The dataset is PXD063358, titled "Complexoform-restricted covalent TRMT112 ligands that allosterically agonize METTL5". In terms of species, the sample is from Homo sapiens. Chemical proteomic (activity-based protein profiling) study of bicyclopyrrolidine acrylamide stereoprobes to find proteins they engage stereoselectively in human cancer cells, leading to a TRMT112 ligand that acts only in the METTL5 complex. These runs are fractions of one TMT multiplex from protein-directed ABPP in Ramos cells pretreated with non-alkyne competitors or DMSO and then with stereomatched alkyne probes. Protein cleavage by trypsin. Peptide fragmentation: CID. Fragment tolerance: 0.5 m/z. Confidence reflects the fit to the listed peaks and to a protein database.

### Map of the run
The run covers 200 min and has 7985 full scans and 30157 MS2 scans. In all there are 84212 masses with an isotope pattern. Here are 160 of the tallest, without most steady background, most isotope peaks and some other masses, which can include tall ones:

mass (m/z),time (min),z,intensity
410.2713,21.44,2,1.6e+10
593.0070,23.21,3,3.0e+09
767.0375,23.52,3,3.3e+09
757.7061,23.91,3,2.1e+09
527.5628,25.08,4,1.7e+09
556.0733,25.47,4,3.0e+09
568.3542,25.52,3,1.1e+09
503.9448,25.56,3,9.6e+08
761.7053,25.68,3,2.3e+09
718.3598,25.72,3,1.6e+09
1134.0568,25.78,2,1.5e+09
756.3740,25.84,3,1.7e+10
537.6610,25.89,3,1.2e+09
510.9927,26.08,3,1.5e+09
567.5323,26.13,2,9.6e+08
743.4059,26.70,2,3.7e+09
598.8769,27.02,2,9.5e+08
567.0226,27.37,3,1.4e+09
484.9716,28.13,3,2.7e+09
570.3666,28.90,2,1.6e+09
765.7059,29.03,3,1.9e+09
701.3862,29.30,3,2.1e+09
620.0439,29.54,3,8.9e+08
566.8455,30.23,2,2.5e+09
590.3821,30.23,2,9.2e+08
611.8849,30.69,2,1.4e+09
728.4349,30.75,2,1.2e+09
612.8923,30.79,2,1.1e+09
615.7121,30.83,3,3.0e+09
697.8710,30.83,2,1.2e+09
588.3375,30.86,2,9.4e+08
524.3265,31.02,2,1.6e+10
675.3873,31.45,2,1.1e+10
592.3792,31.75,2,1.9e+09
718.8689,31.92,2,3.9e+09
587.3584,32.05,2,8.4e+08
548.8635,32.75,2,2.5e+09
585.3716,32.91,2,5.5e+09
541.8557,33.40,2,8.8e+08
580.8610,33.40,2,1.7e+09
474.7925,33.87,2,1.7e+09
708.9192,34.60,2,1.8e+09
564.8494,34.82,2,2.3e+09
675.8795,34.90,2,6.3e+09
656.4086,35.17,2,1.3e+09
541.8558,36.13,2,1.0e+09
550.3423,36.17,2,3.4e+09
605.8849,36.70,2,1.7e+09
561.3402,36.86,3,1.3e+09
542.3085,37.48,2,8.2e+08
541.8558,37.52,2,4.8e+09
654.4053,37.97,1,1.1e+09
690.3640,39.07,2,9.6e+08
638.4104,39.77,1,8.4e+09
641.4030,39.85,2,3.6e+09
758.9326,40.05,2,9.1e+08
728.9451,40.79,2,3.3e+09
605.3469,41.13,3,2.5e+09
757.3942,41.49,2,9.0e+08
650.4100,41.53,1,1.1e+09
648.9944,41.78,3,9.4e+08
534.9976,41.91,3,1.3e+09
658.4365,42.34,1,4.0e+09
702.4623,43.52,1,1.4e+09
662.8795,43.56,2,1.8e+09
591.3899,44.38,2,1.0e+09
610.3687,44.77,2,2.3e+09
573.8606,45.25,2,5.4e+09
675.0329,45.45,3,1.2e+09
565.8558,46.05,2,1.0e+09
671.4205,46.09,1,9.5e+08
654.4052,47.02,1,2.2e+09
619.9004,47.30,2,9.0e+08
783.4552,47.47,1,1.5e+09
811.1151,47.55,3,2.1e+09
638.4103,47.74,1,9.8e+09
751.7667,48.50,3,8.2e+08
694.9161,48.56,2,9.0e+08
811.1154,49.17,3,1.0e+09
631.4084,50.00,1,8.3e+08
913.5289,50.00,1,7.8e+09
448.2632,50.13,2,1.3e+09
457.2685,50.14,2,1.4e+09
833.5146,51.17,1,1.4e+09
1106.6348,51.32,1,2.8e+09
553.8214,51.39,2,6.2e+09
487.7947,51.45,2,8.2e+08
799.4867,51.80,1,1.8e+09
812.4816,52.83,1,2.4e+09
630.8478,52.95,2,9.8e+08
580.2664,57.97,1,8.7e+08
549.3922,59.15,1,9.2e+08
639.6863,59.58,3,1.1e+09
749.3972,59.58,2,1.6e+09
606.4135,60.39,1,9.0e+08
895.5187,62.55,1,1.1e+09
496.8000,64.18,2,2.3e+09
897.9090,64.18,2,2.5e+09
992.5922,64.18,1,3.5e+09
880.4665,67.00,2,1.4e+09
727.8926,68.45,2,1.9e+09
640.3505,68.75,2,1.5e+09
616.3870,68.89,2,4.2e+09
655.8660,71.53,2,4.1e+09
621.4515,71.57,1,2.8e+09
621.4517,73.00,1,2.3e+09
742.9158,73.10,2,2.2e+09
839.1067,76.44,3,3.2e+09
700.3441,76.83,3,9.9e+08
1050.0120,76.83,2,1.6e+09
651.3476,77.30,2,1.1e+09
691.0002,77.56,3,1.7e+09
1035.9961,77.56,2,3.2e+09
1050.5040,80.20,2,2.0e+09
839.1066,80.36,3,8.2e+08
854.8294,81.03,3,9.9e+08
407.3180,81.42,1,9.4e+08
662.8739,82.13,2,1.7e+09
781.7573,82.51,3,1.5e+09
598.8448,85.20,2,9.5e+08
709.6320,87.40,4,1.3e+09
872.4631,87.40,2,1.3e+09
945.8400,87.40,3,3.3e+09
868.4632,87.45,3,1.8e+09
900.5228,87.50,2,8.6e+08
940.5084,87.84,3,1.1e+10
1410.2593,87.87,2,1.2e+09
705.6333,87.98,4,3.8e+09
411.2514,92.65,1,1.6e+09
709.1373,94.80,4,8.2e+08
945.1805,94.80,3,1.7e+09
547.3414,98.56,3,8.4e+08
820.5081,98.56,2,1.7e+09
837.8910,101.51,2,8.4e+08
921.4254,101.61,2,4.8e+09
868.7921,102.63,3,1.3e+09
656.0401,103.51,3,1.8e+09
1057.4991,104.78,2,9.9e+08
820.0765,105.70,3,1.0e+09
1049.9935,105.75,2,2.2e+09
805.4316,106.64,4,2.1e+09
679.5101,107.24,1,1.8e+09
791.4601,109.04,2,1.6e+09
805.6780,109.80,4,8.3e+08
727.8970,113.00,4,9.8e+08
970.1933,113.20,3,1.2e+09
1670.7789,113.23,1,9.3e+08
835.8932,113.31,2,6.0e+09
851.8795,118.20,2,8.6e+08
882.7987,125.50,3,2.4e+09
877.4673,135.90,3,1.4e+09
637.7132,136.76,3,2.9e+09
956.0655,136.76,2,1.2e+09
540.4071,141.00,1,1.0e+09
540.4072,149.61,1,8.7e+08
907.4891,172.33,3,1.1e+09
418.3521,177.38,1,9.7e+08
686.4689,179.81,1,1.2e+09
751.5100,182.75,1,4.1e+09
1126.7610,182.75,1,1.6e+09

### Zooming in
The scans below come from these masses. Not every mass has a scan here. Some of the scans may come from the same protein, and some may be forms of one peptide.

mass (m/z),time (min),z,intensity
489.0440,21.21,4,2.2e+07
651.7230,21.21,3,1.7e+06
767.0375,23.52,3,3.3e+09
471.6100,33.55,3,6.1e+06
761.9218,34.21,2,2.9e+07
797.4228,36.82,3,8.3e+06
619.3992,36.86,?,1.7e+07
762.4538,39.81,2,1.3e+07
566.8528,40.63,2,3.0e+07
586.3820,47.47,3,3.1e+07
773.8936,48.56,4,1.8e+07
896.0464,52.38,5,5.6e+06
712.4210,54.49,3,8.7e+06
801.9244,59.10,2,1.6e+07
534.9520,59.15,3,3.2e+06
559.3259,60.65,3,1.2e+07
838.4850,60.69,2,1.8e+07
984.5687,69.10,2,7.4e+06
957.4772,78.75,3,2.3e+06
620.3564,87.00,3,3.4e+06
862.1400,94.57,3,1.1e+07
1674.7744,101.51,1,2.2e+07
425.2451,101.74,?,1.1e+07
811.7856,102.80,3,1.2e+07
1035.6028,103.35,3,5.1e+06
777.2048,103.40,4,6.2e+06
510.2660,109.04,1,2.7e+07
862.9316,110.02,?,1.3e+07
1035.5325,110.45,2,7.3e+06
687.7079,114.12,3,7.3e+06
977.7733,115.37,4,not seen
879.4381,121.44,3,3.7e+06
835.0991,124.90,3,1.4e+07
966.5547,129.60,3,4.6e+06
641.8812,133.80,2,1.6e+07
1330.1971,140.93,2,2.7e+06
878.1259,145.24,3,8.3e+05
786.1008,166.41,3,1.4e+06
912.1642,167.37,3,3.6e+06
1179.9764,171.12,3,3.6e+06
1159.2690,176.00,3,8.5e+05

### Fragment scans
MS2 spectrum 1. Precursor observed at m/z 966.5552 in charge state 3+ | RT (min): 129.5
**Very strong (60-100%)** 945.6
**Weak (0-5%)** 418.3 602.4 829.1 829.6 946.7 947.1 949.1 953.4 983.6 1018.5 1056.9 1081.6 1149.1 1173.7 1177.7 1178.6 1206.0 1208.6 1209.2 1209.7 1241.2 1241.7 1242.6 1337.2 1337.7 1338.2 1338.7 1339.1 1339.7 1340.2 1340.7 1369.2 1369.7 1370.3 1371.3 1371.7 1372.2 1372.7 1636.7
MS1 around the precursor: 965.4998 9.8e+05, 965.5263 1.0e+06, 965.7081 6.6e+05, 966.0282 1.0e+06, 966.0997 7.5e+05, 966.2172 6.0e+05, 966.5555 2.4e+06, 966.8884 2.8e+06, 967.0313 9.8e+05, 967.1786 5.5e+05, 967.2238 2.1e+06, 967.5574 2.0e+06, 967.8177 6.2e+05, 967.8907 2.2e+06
Candidate sequences:
- [+304.2071]-IALALTAISLGTARPPPSM[+15.9949]SAAGLAAR [60%]
Source protein: Serine/arginine repetitive matrix protein 2 (SRRM2, Q9UQ35), if the peptide is right
Annotation: 1241.7 -> y13; 1241.2 -> y26^2; 829.1 -> b14^2; 1242.6 -> y13 M+1

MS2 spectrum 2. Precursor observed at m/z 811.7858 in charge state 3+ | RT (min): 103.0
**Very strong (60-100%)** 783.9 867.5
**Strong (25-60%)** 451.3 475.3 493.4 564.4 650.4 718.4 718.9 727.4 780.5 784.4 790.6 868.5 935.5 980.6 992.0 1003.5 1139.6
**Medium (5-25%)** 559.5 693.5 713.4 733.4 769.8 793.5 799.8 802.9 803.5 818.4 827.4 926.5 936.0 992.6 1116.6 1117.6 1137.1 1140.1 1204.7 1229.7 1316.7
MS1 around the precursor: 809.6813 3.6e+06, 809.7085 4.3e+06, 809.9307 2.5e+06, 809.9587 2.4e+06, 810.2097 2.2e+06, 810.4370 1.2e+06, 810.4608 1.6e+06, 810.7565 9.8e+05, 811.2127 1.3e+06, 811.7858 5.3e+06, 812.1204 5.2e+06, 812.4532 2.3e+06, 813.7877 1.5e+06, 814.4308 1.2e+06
Candidate sequences:
- [+304.2071]-SEEPAGQILSHLSSELK[+304.2071] [99%]
Source protein: Serine/arginine repetitive matrix protein 2 (SRRM2, Q9UQ35)
Annotation: 451.3 -> y1; 564.4 -> y2; 693.5 -> y3; 780.5 -> y4; 867.5 -> y5; 980.6 -> y6; 1117.6 -> y7; 1204.7 -> y8; 818.4 -> b5; 1003.5 -> b7; 1116.6 -> b8; 1229.7 -> b9; 1316.7 -> b10; 727.4 -> b11^2; 783.9 -> b12^2; 827.4 -> b13^2; 935.5 -> b15^2; 992.0 -> b16^2; 718.4 -> b11-H2O^2; 926.5 -> b15-H2O^2; 493.4 -> a2; 868.5 -> y5 M+1

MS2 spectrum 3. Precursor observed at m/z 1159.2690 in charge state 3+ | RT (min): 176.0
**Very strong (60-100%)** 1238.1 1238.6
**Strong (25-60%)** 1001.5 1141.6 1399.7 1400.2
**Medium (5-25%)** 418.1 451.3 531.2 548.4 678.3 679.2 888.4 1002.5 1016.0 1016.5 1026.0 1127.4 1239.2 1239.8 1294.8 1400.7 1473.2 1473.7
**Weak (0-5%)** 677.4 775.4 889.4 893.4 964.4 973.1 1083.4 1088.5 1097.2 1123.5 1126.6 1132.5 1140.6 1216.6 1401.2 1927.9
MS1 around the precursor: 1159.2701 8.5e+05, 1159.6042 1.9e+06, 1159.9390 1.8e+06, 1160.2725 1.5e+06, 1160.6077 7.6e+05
Candidate sequences:
- [+42.0106]-MDELFPLIFPAEPAQASGPYVEIIEQPK[+304.2071] [90%]
Source protein: Transcription factor p65 (RELA, Q04206)
Annotation: 451.3 -> y1; 548.4 -> y2; 1016.5 -> y16^2; 1238.1 -> y20^2; 1294.8 -> y21^2; 1399.7 -> y23^2; 1473.2 -> y24^2; 418.1 -> b3; 531.2 -> b4; 678.3 -> b5; 775.4 -> b6; 888.4 -> b7; 1001.5 -> b8; 679.2 -> b5 M+1; 889.4 -> b7 M+1; 1002.5 -> b8 M+1

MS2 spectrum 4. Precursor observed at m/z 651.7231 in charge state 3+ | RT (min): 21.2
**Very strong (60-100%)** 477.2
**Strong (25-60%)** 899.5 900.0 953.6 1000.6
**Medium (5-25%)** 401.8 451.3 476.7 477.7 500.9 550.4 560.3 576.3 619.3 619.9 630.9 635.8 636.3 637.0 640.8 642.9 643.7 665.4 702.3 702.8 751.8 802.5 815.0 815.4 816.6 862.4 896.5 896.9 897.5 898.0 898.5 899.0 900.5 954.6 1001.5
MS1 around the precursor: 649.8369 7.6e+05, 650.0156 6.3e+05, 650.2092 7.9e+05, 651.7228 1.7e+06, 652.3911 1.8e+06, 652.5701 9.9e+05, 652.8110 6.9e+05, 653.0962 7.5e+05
Candidate sequences:
- [+304.2071]-TK[+304.2071]DPTHDVK[+304.2071] [99%]
Source protein: Cytoskeleton-associated protein 2 (CKAP2, Q8WWK9)
Annotation: 451.3 -> y1; 550.4 -> y2; 665.4 -> y3; 802.5 -> y4; 401.8 -> y4^2; 1000.6 -> y6; 500.9 -> y6^2; 953.6 -> b3; 477.2 -> b3^2; 576.3 -> b5^2; 702.3 -> b7^2; 751.8 -> b8^2; 635.8 -> b6-H2O^2; 954.6 -> b3 M+1; 1001.5 -> y6 M+1

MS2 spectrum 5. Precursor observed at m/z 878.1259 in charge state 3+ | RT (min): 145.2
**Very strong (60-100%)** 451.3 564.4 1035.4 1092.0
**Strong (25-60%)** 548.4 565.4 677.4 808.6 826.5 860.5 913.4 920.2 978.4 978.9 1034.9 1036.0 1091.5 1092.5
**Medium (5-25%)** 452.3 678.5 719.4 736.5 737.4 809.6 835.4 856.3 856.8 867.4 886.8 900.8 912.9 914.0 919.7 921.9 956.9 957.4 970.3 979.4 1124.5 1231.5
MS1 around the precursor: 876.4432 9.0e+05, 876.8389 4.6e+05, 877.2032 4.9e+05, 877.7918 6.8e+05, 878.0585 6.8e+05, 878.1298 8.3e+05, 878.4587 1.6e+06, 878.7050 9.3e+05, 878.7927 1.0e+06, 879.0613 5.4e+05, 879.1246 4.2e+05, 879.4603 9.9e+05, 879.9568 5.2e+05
Candidate sequences: unknown

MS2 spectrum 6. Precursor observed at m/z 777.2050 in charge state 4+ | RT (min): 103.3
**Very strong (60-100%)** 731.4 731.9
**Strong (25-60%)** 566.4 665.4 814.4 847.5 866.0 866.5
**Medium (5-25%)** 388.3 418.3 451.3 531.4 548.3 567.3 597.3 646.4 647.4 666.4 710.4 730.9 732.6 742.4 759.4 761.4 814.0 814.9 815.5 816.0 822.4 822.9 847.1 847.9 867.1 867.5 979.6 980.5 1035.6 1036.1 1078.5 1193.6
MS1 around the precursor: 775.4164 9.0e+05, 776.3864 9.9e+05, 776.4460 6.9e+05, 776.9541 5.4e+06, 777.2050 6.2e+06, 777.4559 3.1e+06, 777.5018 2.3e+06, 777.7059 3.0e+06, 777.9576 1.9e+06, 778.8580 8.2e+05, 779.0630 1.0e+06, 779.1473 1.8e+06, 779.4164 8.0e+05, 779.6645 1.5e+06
Candidate sequences:
- [+304.2071]-IPGGLSEAK[+304.2071]PATPEIQEIVDK[+304.2071] at M+1 [99%]
Source protein: Cystatin-A (CSTA, P01040)
Annotation: 451.3 -> y1; 566.4 -> y2; 665.4 -> y3; 822.9 -> y12^2; 418.3 -> b1; 742.4 -> b5; 731.4 -> b9^2; 866.5 -> b12^2; 979.6 -> b14^2; 1036.1 -> b15^2; 548.3 -> y2-H2O; 761.4 -> y4-NH3; 567.3 -> y2 M+1; 666.4 -> y3 M+1

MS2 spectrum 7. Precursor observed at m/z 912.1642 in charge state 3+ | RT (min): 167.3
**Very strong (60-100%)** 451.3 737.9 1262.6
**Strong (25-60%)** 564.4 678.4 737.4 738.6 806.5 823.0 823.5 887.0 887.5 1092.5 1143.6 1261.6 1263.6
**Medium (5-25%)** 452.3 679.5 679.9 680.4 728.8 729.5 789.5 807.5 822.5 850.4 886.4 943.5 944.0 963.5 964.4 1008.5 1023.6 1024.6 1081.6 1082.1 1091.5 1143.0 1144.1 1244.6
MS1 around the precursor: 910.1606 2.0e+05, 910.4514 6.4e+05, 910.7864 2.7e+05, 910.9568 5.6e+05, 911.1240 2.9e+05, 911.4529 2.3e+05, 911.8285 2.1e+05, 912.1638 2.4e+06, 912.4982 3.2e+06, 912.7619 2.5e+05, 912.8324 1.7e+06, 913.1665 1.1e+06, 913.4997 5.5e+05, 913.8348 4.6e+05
Candidate sequences:
- TEETLFEIQGIDPIASAIQNLK[+304.2071] [90%]
Source protein: TRAF family member-associated NF-kappa-B activator (TANK, Q92844)
Annotation: 451.3 -> y1; 564.4 -> y2; 678.4 -> y3; 806.5 -> y4; 823.0 -> y13^2; 887.0 -> y14^2; 943.5 -> y15^2; 1081.6 -> y17^2; 850.4 -> b7; 963.5 -> b8; 1091.5 -> b9; 1143.0 -> b21^2; 789.5 -> y4-NH3; 679.9 -> y10^2 or b12-H2O^2; 737.4 -> y11^2 or b13^2; 1261.6 -> b11 or y9; 452.3 -> y1 M+1; 679.5 -> y3 M+1; 807.5 -> y4 M+1

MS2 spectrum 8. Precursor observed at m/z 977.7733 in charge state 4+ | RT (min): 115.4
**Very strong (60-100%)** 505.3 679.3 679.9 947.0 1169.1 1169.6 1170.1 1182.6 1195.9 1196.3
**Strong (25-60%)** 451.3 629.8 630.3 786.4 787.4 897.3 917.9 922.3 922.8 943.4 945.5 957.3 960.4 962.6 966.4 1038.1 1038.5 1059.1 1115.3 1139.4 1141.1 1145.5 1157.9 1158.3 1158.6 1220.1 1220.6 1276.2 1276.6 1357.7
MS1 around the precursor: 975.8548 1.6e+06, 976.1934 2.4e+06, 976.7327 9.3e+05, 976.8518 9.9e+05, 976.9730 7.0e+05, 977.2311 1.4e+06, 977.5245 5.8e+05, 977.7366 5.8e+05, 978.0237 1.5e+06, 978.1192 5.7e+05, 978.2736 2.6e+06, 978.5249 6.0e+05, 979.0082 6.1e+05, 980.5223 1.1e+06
Candidate sequences:
- [+304.2071]-SLPGQNEDLVLTGYQVDK[+304.2071]NK[+304.2071]DDELTGF [99%]
Source protein: Cystatin-A (CSTA, P01040)
Annotation: 1059.1 -> y13^2; 1141.1 -> y14^2; 1169.1 -> y15^2; 1220.1 -> y16^2; 1276.2 -> y17^2; 505.3 -> b2; 1145.5 -> b8; 1357.7 -> b10; 1038.5 -> b20^3; 1195.9 -> b24^3; 960.4 -> b15^2 or y20^3

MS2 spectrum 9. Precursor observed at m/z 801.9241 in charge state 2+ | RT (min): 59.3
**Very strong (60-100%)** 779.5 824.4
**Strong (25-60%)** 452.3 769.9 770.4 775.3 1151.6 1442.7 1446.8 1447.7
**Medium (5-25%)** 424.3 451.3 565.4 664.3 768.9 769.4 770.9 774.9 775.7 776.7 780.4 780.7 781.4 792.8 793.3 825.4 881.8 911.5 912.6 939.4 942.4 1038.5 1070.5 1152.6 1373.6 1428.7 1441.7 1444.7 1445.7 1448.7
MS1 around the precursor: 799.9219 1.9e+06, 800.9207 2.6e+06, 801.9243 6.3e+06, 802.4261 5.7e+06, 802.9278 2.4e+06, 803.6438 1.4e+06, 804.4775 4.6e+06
Candidate sequences:
- [+304.2071]-FIVDYQTQER [99%]
Source protein: TBC1 domain family member 31 (TBC1D31, Q96DN5)
Annotation: 824.4 -> y6; 939.4 -> y7; 1038.5 -> y8; 1151.6 -> y9; 452.3 -> b1; 565.4 -> b2; 664.3 -> b3; 779.5 -> b4; 942.4 -> b5; 1070.5 -> b6; 1428.7 -> b9; 424.3 -> a1; 792.8 -> precursor-H2O^2; 780.4 -> b4 M+1; 825.4 -> y6 M+1; 1152.6 -> y9 M+1

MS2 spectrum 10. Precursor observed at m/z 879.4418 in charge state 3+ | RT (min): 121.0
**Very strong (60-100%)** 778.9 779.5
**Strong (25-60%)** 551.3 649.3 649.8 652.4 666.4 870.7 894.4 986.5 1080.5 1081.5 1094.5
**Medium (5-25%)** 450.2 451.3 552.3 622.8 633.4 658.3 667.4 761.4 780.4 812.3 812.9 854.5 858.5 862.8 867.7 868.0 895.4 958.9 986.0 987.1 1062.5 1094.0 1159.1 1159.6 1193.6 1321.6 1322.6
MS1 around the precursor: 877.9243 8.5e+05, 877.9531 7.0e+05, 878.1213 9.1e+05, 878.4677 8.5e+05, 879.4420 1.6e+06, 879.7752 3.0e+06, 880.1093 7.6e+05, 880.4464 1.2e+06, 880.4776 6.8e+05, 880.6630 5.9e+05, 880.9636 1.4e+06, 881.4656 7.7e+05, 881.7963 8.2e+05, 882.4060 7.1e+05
Candidate sequences:
- [+304.2071]-YAITTSSDTAQLWDLDTFQR [99%]
Source protein: TBC1 domain family member 31 (TBC1D31, Q96DN5)
Annotation: 450.2 -> y3; 551.3 -> y4; 666.4 -> y5; 779.5 -> y6; 894.4 -> y7; 1080.5 -> y8; 1193.6 -> y9; 1321.6 -> y10; 652.4 -> b3; 854.5 -> b5; 658.3 -> b10^2; 778.9 -> b12^2; 986.5 -> b15^2; 1094.5 -> b17^2; 761.4 -> y6-H2O; 1062.5 -> y8-H2O; 649.3 -> b10-H2O^2 or y5-NH3; 552.3 -> y4 M+1; 667.4 -> y5 M+1; 780.4 -> y6 M+1; 895.4 -> y7 M+1; 1081.5 -> y8 M+1

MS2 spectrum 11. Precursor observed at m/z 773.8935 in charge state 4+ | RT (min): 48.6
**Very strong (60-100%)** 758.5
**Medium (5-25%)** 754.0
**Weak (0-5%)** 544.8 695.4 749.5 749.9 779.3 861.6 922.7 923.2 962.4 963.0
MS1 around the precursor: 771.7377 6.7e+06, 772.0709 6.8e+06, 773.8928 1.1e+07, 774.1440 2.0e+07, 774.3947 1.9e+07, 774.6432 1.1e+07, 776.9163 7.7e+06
Candidate sequences: not identified

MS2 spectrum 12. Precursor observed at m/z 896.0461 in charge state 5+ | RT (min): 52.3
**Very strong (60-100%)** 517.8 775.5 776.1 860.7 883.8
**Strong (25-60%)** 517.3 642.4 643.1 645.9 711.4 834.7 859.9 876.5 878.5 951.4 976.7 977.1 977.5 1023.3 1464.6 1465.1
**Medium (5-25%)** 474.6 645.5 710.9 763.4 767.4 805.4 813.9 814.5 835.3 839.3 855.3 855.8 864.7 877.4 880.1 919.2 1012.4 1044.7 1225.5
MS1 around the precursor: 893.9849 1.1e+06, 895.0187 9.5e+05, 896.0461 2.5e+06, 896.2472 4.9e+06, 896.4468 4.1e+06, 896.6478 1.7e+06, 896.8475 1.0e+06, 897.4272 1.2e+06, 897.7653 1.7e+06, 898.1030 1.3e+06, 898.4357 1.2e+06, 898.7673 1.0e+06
Candidate sequences:
- [+304.2071]-RPPNSVVTQHEPAGQNEK[+304.2071]PVGSFWTTM[+15.9949]AEEDEQR [60%]
Source protein: Cytoskeleton-associated protein 2 (CKAP2, Q8WWK9), if the peptide is right
Annotation: 805.4 -> y6; 876.5 -> y7; 1023.3 -> y8; 1225.5 -> y10; 1464.6 -> y23^2; 976.7 -> y23^3; 642.4 -> b9^2; 710.9 -> b10^2; 775.5 -> b11^2; 877.4 -> y7 M+1

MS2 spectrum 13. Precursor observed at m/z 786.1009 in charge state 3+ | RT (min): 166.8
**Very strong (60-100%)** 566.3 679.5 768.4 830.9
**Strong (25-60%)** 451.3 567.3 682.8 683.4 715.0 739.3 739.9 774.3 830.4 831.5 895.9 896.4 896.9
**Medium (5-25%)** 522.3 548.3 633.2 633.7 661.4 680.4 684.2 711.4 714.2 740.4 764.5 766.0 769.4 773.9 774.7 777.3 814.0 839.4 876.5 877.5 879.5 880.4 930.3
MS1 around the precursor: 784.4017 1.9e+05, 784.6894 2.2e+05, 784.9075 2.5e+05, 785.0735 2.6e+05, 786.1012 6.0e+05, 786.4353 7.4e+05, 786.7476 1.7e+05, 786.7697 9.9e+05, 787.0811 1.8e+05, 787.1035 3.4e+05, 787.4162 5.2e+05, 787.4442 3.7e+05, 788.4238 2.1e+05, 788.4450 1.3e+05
Candidate sequences:
- [+304.2071]-ELETVC[+57.0215]NDVLSLLDK[+304.2071] [90%]
Source protein: 14-3-3 protein eta (YWHAH, Q04917)
Annotation: 451.3 -> y1; 566.3 -> y2; 679.5 -> y3; 879.5 -> y5; 777.3 -> b4; 876.5 -> b5; 633.2 -> b8^2; 682.8 -> b9^2; 739.9 -> b10^2; 839.4 -> b12^2; 895.9 -> b13^2; 548.3 -> y2-H2O; 773.9 -> b11-H2O^2; 830.4 -> b12-H2O^2; 567.3 -> y2 M+1; 680.4 -> y3 M+1; 877.5 -> b5 M+1; 880.4 -> y5 M+1

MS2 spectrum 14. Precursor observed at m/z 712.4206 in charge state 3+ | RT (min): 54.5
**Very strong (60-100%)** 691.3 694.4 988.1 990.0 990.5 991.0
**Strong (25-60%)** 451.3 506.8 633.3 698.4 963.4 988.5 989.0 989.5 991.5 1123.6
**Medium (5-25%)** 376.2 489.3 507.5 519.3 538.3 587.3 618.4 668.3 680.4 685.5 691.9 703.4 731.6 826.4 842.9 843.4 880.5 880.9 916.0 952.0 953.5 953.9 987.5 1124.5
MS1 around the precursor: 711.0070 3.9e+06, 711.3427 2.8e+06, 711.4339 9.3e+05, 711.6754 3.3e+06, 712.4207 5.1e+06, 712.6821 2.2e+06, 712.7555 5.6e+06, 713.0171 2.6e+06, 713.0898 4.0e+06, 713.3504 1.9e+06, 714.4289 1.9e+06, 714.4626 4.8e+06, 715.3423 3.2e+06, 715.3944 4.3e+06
Candidate sequences:
- [+304.2071]-AIELYNDK[+304.2071]EK[+304.2071] [99%]
Source protein: Ubiquitin thioesterase otulin (OTULIN, Q96BN8)
Annotation: 451.3 -> y1; 880.5 -> y9^2; 376.2 -> b1; 489.3 -> b2; 618.4 -> b3; 731.6 -> b4; 1123.6 -> b7; 842.9 -> b9^2; 506.8 -> y7^3 or y3^2; 703.4 -> y6^2 or a4; 1124.5 -> b7 M+1

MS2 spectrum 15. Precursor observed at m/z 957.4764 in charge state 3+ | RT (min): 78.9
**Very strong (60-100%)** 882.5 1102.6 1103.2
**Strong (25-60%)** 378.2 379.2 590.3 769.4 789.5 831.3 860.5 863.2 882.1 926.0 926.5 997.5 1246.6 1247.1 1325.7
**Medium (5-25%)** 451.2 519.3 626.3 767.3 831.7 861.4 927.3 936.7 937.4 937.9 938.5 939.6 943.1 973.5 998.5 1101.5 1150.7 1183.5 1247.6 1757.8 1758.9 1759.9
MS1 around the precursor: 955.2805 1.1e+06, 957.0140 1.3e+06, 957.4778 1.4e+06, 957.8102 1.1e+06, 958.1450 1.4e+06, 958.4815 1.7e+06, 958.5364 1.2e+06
Candidate sequences:
- [+304.2071]-YETALDGENSSGLQQLAYHTVNR [90%]
Source protein: Sorting nexin-19 (SNX19, Q92543)
Annotation: 626.3 -> y5; 789.5 -> y6; 860.5 -> y7; 973.5 -> y8; 1101.5 -> y9; 937.4 -> y17^2; 769.4 -> b4; 882.5 -> b5; 997.5 -> b6; 1183.5 -> b8; 1325.7 -> y11-NH3; 861.4 -> y7 M+1; 998.5 -> b6 M+1

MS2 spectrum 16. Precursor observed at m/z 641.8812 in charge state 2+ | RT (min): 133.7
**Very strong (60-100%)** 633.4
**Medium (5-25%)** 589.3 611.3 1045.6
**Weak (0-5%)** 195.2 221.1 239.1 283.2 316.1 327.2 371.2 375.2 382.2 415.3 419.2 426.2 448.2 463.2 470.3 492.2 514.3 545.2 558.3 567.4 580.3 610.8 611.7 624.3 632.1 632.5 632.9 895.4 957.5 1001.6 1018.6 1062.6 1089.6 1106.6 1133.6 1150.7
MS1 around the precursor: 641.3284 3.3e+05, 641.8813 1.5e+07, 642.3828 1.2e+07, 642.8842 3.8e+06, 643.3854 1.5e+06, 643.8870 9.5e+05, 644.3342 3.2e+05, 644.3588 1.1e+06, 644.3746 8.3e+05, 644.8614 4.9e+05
Candidate sequences: no reliable match

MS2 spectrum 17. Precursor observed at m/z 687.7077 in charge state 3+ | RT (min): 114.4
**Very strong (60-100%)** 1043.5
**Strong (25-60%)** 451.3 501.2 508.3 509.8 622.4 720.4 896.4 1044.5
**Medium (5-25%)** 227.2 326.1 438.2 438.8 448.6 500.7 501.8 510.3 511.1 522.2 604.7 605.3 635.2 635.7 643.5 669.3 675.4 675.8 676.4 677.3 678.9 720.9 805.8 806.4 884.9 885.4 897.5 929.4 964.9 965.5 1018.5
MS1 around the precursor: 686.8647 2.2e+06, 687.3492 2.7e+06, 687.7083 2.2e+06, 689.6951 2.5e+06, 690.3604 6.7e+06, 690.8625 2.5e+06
Candidate sequences:
- [+304.2071]-DFESLFPEVANGK[+304.2071] [90%]
Source protein: Cobalamin trafficking protein CblD (MMADHC, Q9H3L0)
Annotation: 451.3 -> y1; 508.3 -> y2; 622.4 -> y3; 1018.5 -> y7; 509.8 -> y7^2; 896.4 -> b5; 1043.5 -> b6; 522.2 -> b6^2; 635.7 -> b8^2; 720.4 -> b10^2; 805.8 -> b12^2; 605.3 -> y3-NH3; 500.7 -> y7-H2O^2; 675.8 -> b9-H2O^2; 897.5 -> b5 M+1; 1044.5 -> b6 M+1

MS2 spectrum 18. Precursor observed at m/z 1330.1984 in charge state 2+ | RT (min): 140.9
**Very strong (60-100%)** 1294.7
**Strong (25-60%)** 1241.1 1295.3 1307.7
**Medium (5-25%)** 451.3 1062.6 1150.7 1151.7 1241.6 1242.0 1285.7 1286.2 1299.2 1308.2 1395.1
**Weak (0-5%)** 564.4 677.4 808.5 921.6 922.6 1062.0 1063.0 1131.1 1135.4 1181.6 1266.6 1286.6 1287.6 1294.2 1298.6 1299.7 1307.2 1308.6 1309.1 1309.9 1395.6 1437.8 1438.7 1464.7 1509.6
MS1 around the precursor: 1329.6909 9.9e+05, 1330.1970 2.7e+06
Candidate sequences: not identified

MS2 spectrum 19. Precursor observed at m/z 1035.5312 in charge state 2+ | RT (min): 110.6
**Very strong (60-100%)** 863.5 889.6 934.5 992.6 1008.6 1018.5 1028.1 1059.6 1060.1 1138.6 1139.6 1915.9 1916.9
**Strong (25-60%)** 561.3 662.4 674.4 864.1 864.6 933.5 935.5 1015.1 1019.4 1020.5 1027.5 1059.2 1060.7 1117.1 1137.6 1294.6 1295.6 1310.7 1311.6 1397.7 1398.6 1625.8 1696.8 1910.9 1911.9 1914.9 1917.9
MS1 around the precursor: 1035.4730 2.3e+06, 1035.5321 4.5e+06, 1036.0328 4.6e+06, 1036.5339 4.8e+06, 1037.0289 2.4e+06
Candidate sequences:
- [+304.2071]-AANLSGDC[+57.0215]SLVNEIFR [60%]
Source protein: Mitochondrial inner membrane protease ATP23 homolog (ATP23, Q9Y6H3), if the peptide is right
Annotation: 1137.6 -> y9; 561.3 -> b3; 674.4 -> b4; 933.5 -> b7

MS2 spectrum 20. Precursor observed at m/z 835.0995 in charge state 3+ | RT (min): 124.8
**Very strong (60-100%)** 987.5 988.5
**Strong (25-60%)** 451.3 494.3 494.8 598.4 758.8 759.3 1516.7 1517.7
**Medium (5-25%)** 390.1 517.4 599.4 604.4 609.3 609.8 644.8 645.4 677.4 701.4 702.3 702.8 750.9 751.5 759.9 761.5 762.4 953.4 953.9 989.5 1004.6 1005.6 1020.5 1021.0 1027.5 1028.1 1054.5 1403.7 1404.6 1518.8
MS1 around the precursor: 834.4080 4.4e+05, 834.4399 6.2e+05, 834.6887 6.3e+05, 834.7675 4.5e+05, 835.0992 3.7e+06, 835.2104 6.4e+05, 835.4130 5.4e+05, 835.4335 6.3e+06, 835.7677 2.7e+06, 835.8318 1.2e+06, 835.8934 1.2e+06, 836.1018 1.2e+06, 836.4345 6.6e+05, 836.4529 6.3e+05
Candidate sequences:
- [+304.2071]-VISYGDDYADLPEYFK[+304.2071] [99%]
Source protein: Protein FAM118B (FAM118B, Q9BPY3)
Annotation: 451.3 -> y1; 598.4 -> y2; 761.5 -> y3; 987.5 -> y5; 494.3 -> y5^2; 517.4 -> b2; 604.4 -> b3; 1054.5 -> b7; 609.8 -> b8^2; 644.8 -> b9^2; 1403.7 -> b10; 702.8 -> b10^2; 1516.7 -> b11; 759.3 -> b11^2; 953.9 -> b14^2; 1027.5 -> b15^2; 599.4 -> y2 M+1; 762.4 -> y3 M+1; 988.5 -> y5 M+1; 1404.6 -> b10 M+1

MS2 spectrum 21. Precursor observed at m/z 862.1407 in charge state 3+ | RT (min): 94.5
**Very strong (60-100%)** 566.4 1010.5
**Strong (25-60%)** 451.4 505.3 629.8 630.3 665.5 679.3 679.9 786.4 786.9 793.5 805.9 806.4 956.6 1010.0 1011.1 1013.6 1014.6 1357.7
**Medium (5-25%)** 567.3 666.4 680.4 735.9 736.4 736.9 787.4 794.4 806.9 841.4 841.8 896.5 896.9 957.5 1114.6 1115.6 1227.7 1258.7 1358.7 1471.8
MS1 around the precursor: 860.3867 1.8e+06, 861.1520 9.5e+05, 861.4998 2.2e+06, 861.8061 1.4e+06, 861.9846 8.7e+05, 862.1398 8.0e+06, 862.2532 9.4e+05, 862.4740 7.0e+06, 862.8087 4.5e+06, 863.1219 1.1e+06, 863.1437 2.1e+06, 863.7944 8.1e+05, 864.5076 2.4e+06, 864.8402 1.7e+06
Candidate sequences:
- [+304.2071]-SLPGQNEDLVLTGYQVDK[+304.2071] [99%]
Source protein: Cystatin-A (CSTA, P01040)
Annotation: 451.4 -> y1; 566.4 -> y2; 665.5 -> y3; 793.5 -> y4; 956.6 -> y5; 1013.6 -> y6; 1114.6 -> y7; 1227.7 -> y8; 505.3 -> b2; 1258.7 -> b9; 629.8 -> b9^2; 1357.7 -> b10; 679.3 -> b10^2; 736.4 -> b11^2; 786.9 -> b12^2; 896.9 -> b14^2; 1010.5 -> b16^2; 805.9 -> b13-H2O^2; 567.3 -> y2 M+1; 666.4 -> y3 M+1; 794.4 -> y4 M+1; 957.5 -> y5 M+1; 1014.6 -> y6 M+1; 1115.6 -> y7 M+1; 1358.7 -> b10 M+1

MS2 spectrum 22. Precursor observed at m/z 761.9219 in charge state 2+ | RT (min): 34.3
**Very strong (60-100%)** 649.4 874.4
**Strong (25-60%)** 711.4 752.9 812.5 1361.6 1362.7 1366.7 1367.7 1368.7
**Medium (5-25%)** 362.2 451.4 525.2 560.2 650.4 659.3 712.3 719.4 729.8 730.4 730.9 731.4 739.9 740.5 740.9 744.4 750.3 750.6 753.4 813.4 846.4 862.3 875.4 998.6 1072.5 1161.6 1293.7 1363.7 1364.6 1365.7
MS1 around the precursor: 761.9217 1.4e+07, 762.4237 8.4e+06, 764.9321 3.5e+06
Candidate sequences:
- [+304.2071]-GYGEYPTK[+304.2071] [99%]
Source protein: TBC1 domain family member 31 (TBC1D31, Q96DN5)
Annotation: 451.4 -> y1; 649.4 -> y3; 812.5 -> y4; 998.6 -> y6; 1161.6 -> y7; 362.2 -> b1; 525.2 -> b2; 711.4 -> b4; 874.4 -> b5; 1072.5 -> b7; 846.4 -> a5; 752.9 -> precursor-H2O^2; 650.4 -> y3 M+1; 712.3 -> b4 M+1; 813.4 -> y4 M+1; 875.4 -> b5 M+1

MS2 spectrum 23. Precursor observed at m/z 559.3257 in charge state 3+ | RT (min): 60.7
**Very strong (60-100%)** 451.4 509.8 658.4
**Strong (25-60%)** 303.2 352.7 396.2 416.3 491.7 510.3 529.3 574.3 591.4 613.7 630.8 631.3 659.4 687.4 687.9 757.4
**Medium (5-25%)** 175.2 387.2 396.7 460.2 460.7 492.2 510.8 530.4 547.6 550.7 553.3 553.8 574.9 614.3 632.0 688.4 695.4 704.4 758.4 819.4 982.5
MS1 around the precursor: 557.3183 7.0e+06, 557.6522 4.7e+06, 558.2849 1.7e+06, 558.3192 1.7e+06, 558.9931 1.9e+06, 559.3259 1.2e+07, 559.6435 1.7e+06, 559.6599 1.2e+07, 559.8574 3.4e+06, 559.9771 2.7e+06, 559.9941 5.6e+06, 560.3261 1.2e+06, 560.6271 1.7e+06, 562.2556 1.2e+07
Candidate sequences:
- [+304.2071]-GTQLSQVEILQR [99%]
Source protein: DNA-binding protein inhibitor ID-3 (ID3, Q02535)
Annotation: 175.2 -> y1; 303.2 -> y2; 416.3 -> y3; 529.3 -> y4; 658.4 -> y5; 757.4 -> y6; 591.4 -> b3; 704.4 -> b4; 352.7 -> b4^2; 460.2 -> b6^2; 509.8 -> b7^2; 574.3 -> b8^2; 630.8 -> b9^2; 687.4 -> b10^2; 451.4 -> b6-H2O^2; 553.3 -> precursor-H2O^3; 530.4 -> y4 M+1; 659.4 -> y5 M+1; 758.4 -> y6 M+1

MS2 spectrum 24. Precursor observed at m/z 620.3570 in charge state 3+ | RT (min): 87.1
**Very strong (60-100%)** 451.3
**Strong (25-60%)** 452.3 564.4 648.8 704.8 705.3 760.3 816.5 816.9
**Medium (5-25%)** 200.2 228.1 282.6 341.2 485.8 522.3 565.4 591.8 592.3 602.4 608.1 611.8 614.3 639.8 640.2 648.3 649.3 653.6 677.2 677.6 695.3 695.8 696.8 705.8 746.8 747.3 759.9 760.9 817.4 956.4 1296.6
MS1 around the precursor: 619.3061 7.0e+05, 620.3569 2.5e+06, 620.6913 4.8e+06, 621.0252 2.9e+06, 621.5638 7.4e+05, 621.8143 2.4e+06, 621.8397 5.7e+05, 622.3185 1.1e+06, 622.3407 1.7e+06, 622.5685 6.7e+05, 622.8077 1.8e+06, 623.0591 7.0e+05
Candidate sequences:
- NLLESYHVPELIK[+304.2071] [99%]
Source protein: Leucine-rich PPR motif-containing protein, mitochondrial (LRPPRC, P42704)
Annotation: 451.3 -> y1; 564.4 -> y2; 282.6 -> y2^2; 677.6 -> y3; 695.3 -> y9^2; 760.3 -> y10^2; 816.9 -> y11^2; 228.1 -> b2; 341.2 -> b3; 956.4 -> b8; 591.8 -> b10^2; 648.8 -> b11^2; 704.8 -> b12^2; 200.2 -> a2; 452.3 -> y1 M+1; 565.4 -> y2 M+1

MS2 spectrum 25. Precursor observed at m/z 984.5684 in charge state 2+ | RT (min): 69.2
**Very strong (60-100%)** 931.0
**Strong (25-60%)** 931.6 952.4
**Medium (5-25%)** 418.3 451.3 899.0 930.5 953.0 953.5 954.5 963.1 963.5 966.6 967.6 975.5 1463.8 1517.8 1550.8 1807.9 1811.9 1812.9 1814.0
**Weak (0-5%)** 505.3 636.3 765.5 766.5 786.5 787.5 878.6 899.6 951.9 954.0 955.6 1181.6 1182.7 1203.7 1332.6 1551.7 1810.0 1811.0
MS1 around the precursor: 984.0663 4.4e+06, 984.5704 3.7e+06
Candidate sequences:
- [+304.2071]-ISPALSVTEAQDK[+304.2071] at M+1 [65%]
- [+304.2071]-ISPALSVTEAQ[+0.9840]DK[+304.2071] [10%]
The 1 Da shift has two readings: isotope or deamidation.
Source protein: Sorting nexin-19 (SNX19, Q92543), if the peptide is right
Annotation (first sequence): 451.3 -> y1; 765.5 -> y4; 1181.6 -> y8; 418.3 -> b1; 505.3 -> b2; 786.5 -> b5

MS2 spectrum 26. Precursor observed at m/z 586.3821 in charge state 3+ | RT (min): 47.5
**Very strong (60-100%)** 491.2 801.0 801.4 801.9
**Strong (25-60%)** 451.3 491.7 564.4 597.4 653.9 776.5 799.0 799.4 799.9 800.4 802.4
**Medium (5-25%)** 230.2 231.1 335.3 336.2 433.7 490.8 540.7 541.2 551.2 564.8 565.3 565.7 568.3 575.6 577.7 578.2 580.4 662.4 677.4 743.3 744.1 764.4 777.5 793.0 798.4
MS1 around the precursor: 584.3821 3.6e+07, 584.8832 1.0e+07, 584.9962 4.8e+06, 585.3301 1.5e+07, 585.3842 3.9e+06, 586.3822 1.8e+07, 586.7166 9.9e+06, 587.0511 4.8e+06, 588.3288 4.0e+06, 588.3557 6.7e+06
Candidate sequences:
- [+304.2071]-EK[+304.2071]DVLIK[+304.2071] [99%]
Source protein: Leucine-rich PPR motif-containing protein, mitochondrial (LRPPRC, P42704)
Annotation: 451.3 -> y1; 564.4 -> y2; 677.4 -> y3; 776.5 -> y4; 662.4 -> y6^2; 433.7 -> b2^2; 491.2 -> b3^2; 540.7 -> b4^2; 597.4 -> b5^2; 580.4 -> precursor-H2O^3; 777.5 -> y4 M+1

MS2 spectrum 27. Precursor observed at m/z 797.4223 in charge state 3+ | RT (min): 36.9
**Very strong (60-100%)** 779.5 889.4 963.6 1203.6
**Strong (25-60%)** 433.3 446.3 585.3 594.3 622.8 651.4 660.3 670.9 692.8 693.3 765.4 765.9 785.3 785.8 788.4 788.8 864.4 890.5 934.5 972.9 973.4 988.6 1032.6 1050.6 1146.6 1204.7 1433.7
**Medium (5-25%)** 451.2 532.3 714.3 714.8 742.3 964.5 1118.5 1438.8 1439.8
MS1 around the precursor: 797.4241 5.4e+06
Candidate sequences:
- [+304.2071]-QVTSSGVSHGGTVSLQDAVTR [99%]
Source protein: SUN domain-containing protein 1 (SUN1, O94901)
Annotation: 446.3 -> y4; 889.4 -> y8; 988.6 -> y9; 1146.6 -> y11; 1203.6 -> y12; 670.9 -> y13^2; 714.8 -> y14^2; 433.3 -> b1; 532.3 -> b2; 864.4 -> b6; 963.6 -> b7; 1050.6 -> b8; 594.3 -> b9^2; 622.8 -> b10^2; 651.4 -> b11^2; 972.9 -> b17^2; 1032.6 -> b8-H2O; 692.8 -> b12-H2O^2; 742.3 -> b13-H2O^2; 779.5 -> a5; 890.5 -> y8 M+1; 964.5 -> b7 M+1; 1204.7 -> y12 M+1

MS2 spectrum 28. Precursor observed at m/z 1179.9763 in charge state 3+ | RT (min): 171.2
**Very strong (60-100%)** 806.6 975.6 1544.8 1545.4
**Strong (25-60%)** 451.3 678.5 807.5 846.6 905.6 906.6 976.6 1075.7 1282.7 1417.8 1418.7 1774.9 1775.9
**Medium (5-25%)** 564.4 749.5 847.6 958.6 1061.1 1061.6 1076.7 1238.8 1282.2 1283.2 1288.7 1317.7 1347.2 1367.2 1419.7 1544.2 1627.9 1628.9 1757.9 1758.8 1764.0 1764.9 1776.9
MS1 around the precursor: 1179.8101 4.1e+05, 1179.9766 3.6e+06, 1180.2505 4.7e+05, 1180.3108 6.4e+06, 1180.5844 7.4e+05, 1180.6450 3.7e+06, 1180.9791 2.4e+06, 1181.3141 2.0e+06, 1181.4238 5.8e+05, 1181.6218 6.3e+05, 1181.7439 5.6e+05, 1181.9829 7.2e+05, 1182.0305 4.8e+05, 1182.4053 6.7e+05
Candidate sequences:
- [+304.2071]-LDVTIEPSEEPLFPADELYGIVGANLK[+304.2071] [99%]
Source protein: Methylcrotonoyl-CoA carboxylase beta chain, mitochondrial (MCCC2, Q9HCC0)
Annotation: 451.3 -> y1; 564.4 -> y2; 678.5 -> y3; 749.5 -> y4; 806.6 -> y5; 905.6 -> y6; 1075.7 -> y8; 1238.8 -> y9; 1764.0 -> y14; 1061.6 -> y17^2; 1282.2 -> y21^2; 1347.2 -> y22^2; 846.6 -> b5; 975.6 -> b6; 1288.7 -> b9; 1417.8 -> b10; 1627.9 -> b12; 1774.9 -> b13; 1317.7 -> b21^2; 1367.2 -> b22^2; 1544.8 -> b26^2; 958.6 -> b6-NH3; 807.5 -> y5 M+1; 847.6 -> b5 M+1; 906.6 -> y6 M+1; 976.6 -> b6 M+1; 1076.7 -> y8 M+1; 1418.7 -> b10 M+1; 1628.9 -> b12 M+1; 1764.9 -> y14 M+1; 1775.9 -> b13 M+1

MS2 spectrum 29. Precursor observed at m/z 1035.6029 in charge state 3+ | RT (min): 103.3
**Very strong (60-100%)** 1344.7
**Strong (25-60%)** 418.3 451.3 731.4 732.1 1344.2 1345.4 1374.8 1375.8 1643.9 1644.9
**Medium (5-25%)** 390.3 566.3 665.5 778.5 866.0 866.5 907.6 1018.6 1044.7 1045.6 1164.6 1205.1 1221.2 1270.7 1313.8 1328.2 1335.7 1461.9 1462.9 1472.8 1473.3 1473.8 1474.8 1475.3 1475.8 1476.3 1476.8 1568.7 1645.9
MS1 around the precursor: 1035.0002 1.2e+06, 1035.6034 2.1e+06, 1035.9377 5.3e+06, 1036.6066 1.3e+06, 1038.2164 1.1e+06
Candidate sequences:
- [+304.2071]-IPGGLSEAK[+304.2071]PATPEIQEIVDK[+304.2071] [90%]
Source protein: Cystatin-A (CSTA, P01040)
Annotation: 451.3 -> y1; 566.3 -> y2; 665.5 -> y3; 778.5 -> y4; 907.6 -> y5; 1374.8 -> y9; 1475.8 -> y10; 1643.9 -> y12; 1344.7 -> y20^2; 418.3 -> b1; 1461.9 -> b9; 731.4 -> b9^2; 866.0 -> b12^2; 1164.6 -> b17^2; 1221.2 -> b18^2; 1270.7 -> b19^2; 1328.2 -> b20^2; 1018.6 -> y6-NH3; 390.3 -> a1; 1335.7 -> y20-NH3^2 or y20-H2O^2; 1375.8 -> y9 M+1; 1462.9 -> b9 M+1; 1644.9 -> y12 M+1

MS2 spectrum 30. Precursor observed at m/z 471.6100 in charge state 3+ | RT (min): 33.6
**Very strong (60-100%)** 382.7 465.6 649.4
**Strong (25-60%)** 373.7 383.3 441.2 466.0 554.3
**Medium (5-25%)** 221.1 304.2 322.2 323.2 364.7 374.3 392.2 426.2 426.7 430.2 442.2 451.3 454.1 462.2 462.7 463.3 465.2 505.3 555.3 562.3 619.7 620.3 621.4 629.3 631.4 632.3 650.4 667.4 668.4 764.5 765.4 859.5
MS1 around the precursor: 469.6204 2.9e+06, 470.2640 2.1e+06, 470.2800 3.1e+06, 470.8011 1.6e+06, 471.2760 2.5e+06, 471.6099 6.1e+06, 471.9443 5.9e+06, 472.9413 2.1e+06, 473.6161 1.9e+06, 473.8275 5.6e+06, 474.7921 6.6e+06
Candidate sequences:
- [+304.2071]-SLGSPLLHER [99%]
Source protein: TRAF family member-associated NF-kappa-B activator (TANK, Q92844)
Annotation: 304.2 -> y2; 441.2 -> y3; 221.1 -> y3^2; 554.3 -> y4; 667.4 -> y5; 764.5 -> y6; 382.7 -> y6^2; 426.2 -> y7^2; 392.2 -> b1; 505.3 -> b2; 562.3 -> b3; 649.4 -> b4; 373.7 -> b5^2; 859.5 -> b6; 430.2 -> b6^2; 620.3 -> b9^2; 631.4 -> b4-H2O; 364.7 -> b5-H2O^2; 465.6 -> precursor-H2O^3; 442.2 -> y3 M+1; 632.3 -> b4-H2O M+1; 650.4 -> b4 M+1; 668.4 -> y5 M+1; 765.4 -> y6 M+1

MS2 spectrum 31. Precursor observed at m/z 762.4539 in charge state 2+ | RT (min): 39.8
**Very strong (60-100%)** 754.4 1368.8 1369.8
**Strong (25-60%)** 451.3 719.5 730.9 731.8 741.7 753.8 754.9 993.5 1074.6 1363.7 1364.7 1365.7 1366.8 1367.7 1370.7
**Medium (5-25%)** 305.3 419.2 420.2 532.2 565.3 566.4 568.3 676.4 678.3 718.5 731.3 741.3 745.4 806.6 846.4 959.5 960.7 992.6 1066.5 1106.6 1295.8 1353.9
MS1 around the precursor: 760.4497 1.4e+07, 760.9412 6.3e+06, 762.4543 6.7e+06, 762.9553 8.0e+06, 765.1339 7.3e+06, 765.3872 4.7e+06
Candidate sequences:
- [+304.2071]-NIGEQLNK[+304.2071] [90%]
Source protein: TRAF family member-associated NF-kappa-B activator (TANK, Q92844)
Annotation: 451.3 -> y1; 565.3 -> y2; 678.3 -> y3; 806.6 -> y4; 992.6 -> y6; 419.2 -> b1; 532.2 -> b2; 718.5 -> b4; 846.4 -> b5; 959.5 -> b6; 753.8 -> precursor-H2O^2; 754.4 -> precursor-NH3^2

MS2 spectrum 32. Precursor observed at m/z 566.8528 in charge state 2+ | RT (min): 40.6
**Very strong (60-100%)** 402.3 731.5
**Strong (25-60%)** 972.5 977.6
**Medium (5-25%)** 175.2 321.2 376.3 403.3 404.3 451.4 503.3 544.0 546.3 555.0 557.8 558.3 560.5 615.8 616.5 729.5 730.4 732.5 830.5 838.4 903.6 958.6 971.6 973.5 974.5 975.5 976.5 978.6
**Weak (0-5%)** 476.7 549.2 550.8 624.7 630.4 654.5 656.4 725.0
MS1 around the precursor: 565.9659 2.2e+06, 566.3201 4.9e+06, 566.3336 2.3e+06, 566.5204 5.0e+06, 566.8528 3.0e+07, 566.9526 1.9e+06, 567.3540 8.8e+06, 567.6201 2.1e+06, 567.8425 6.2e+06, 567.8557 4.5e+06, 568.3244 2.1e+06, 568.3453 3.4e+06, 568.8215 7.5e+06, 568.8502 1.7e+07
Candidate sequences:
- [+304.2071]-VVIDVQR [99%]
Source protein: Ras GTPase-activating protein 4 (RASA4, O43374) (or a close relative)
Annotation: 175.2 -> y1; 402.3 -> y3; 630.4 -> y5; 729.5 -> y6; 404.3 -> b1; 503.3 -> b2; 616.5 -> b3; 731.5 -> b4; 830.5 -> b5; 958.6 -> b6; 376.3 -> a1; 557.8 -> precursor-H2O^2; 403.3 -> y3 M+1; 730.4 -> y6 M+1; 732.5 -> b4 M+1

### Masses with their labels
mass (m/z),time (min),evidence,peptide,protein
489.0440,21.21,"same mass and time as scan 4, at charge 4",[+304.2071]-TK[+304.2071]DPTHDVK[+304.2071],CKAP2
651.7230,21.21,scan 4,[+304.2071]-TK[+304.2071]DPTHDVK[+304.2071],CKAP2
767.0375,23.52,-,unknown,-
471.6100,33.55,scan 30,[+304.2071]-SLGSPLLHER,TANK
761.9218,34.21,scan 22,[+304.2071]-GYGEYPTK[+304.2071],TBC1D31
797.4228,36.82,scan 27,[+304.2071]-QVTSSGVSHGGTVSLQDAVTR,SUN1
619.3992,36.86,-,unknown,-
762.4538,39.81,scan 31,[+304.2071]-NIGEQLNK[+304.2071],TANK
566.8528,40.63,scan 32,[+304.2071]-VVIDVQR,RASA4 (or a close relative)
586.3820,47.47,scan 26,[+304.2071]-EK[+304.2071]DVLIK[+304.2071],LRPPRC
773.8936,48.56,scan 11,unknown,-
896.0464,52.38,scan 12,[+304.2071]-RPPNSVVTQHEPAGQNEK[+304.2071]PVGSFWTTM[+15.9949]AEEDEQR (uncertain),"CKAP2, if the peptide is right"
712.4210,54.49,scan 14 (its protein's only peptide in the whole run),[+304.2071]-AIELYNDK[+304.2071]EK[+304.2071],OTULIN (rests on one peptide)
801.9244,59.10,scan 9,[+304.2071]-FIVDYQTQER,TBC1D31
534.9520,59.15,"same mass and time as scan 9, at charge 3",[+304.2071]-FIVDYQTQER,TBC1D31
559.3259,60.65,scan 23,[+304.2071]-GTQLSQVEILQR,ID3
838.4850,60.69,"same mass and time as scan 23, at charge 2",[+304.2071]-GTQLSQVEILQR,ID3
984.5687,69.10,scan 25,[+304.2071]-ISPALSVTEAQDK[+304.2071] at M+1 (uncertain),"SNX19, if the peptide is right"
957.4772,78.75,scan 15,[+304.2071]-YETALDGENSSGLQQLAYHTVNR,SNX19
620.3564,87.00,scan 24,NLLESYHVPELIK[+304.2071],LRPPRC
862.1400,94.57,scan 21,[+304.2071]-SLPGQNEDLVLTGYQVDK[+304.2071],CSTA
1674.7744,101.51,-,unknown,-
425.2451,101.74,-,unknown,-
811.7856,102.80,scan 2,[+304.2071]-SEEPAGQILSHLSSELK[+304.2071],SRRM2
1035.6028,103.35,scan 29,[+304.2071]-IPGGLSEAK[+304.2071]PATPEIQEIVDK[+304.2071],CSTA
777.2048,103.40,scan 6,[+304.2071]-IPGGLSEAK[+304.2071]PATPEIQEIVDK[+304.2071] at M+1,CSTA
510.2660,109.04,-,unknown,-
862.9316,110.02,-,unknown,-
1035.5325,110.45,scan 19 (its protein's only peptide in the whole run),[+304.2071]-AANLSGDC[+57.0215]SLVNEIFR (uncertain),"ATP23, if the peptide is right (rests on one peptide)"
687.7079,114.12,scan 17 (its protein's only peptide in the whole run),[+304.2071]-DFESLFPEVANGK[+304.2071],MMADHC (rests on one peptide)
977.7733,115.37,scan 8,[+304.2071]-SLPGQNEDLVLTGYQVDK[+304.2071]NK[+304.2071]DDELTGF,CSTA
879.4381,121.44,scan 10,[+304.2071]-YAITTSSDTAQLWDLDTFQR,TBC1D31
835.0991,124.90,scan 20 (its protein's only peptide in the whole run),[+304.2071]-VISYGDDYADLPEYFK[+304.2071],FAM118B (rests on one peptide)
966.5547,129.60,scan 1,[+304.2071]-IALALTAISLGTARPPPSM[+15.9949]SAAGLAAR (uncertain),"SRRM2, if the peptide is right"
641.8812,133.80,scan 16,unknown,-
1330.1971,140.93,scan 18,unknown,-
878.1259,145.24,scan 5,unknown,-
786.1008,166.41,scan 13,[+304.2071]-ELETVC[+57.0215]NDVLSLLDK[+304.2071],YWHAH
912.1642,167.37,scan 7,TEETLFEIQGIDPIASAIQNLK[+304.2071],TANK
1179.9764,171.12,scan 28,[+304.2071]-LDVTIEPSEEPLFPADELYGIVGANLK[+304.2071],MCCC2
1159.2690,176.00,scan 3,[+42.0106]-MDELFPLIFPAEPAQASGPYVEIIEQPK[+304.2071],RELA

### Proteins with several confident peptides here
- Scans 6, 8, 21 and 29: 3 peptides of Cystatin-A (CSTA, P01040). These scans cover residues 2-22 and 72-98 of its 98 residues.
- Scans 7, 30 and 31: 3 peptides of TRAF family member-associated NF-kappa-B activator (TANK, Q92844). These scans cover residues 4-11, 126-135 and 283-304 of its 425 residues.
- Scans 9, 10 and 22: 3 peptides of TBC1 domain family member 31 (TBC1D31, Q96DN5). These scans cover residues 140-159, 421-428 and 683-692 of its 1066 residues.
- Scans 24 and 26: 2 peptides of Leucine-rich PPR motif-containing protein, mitochondrial (LRPPRC, P42704). These scans cover residues 628-640 and 776-782 of its 1394 residues.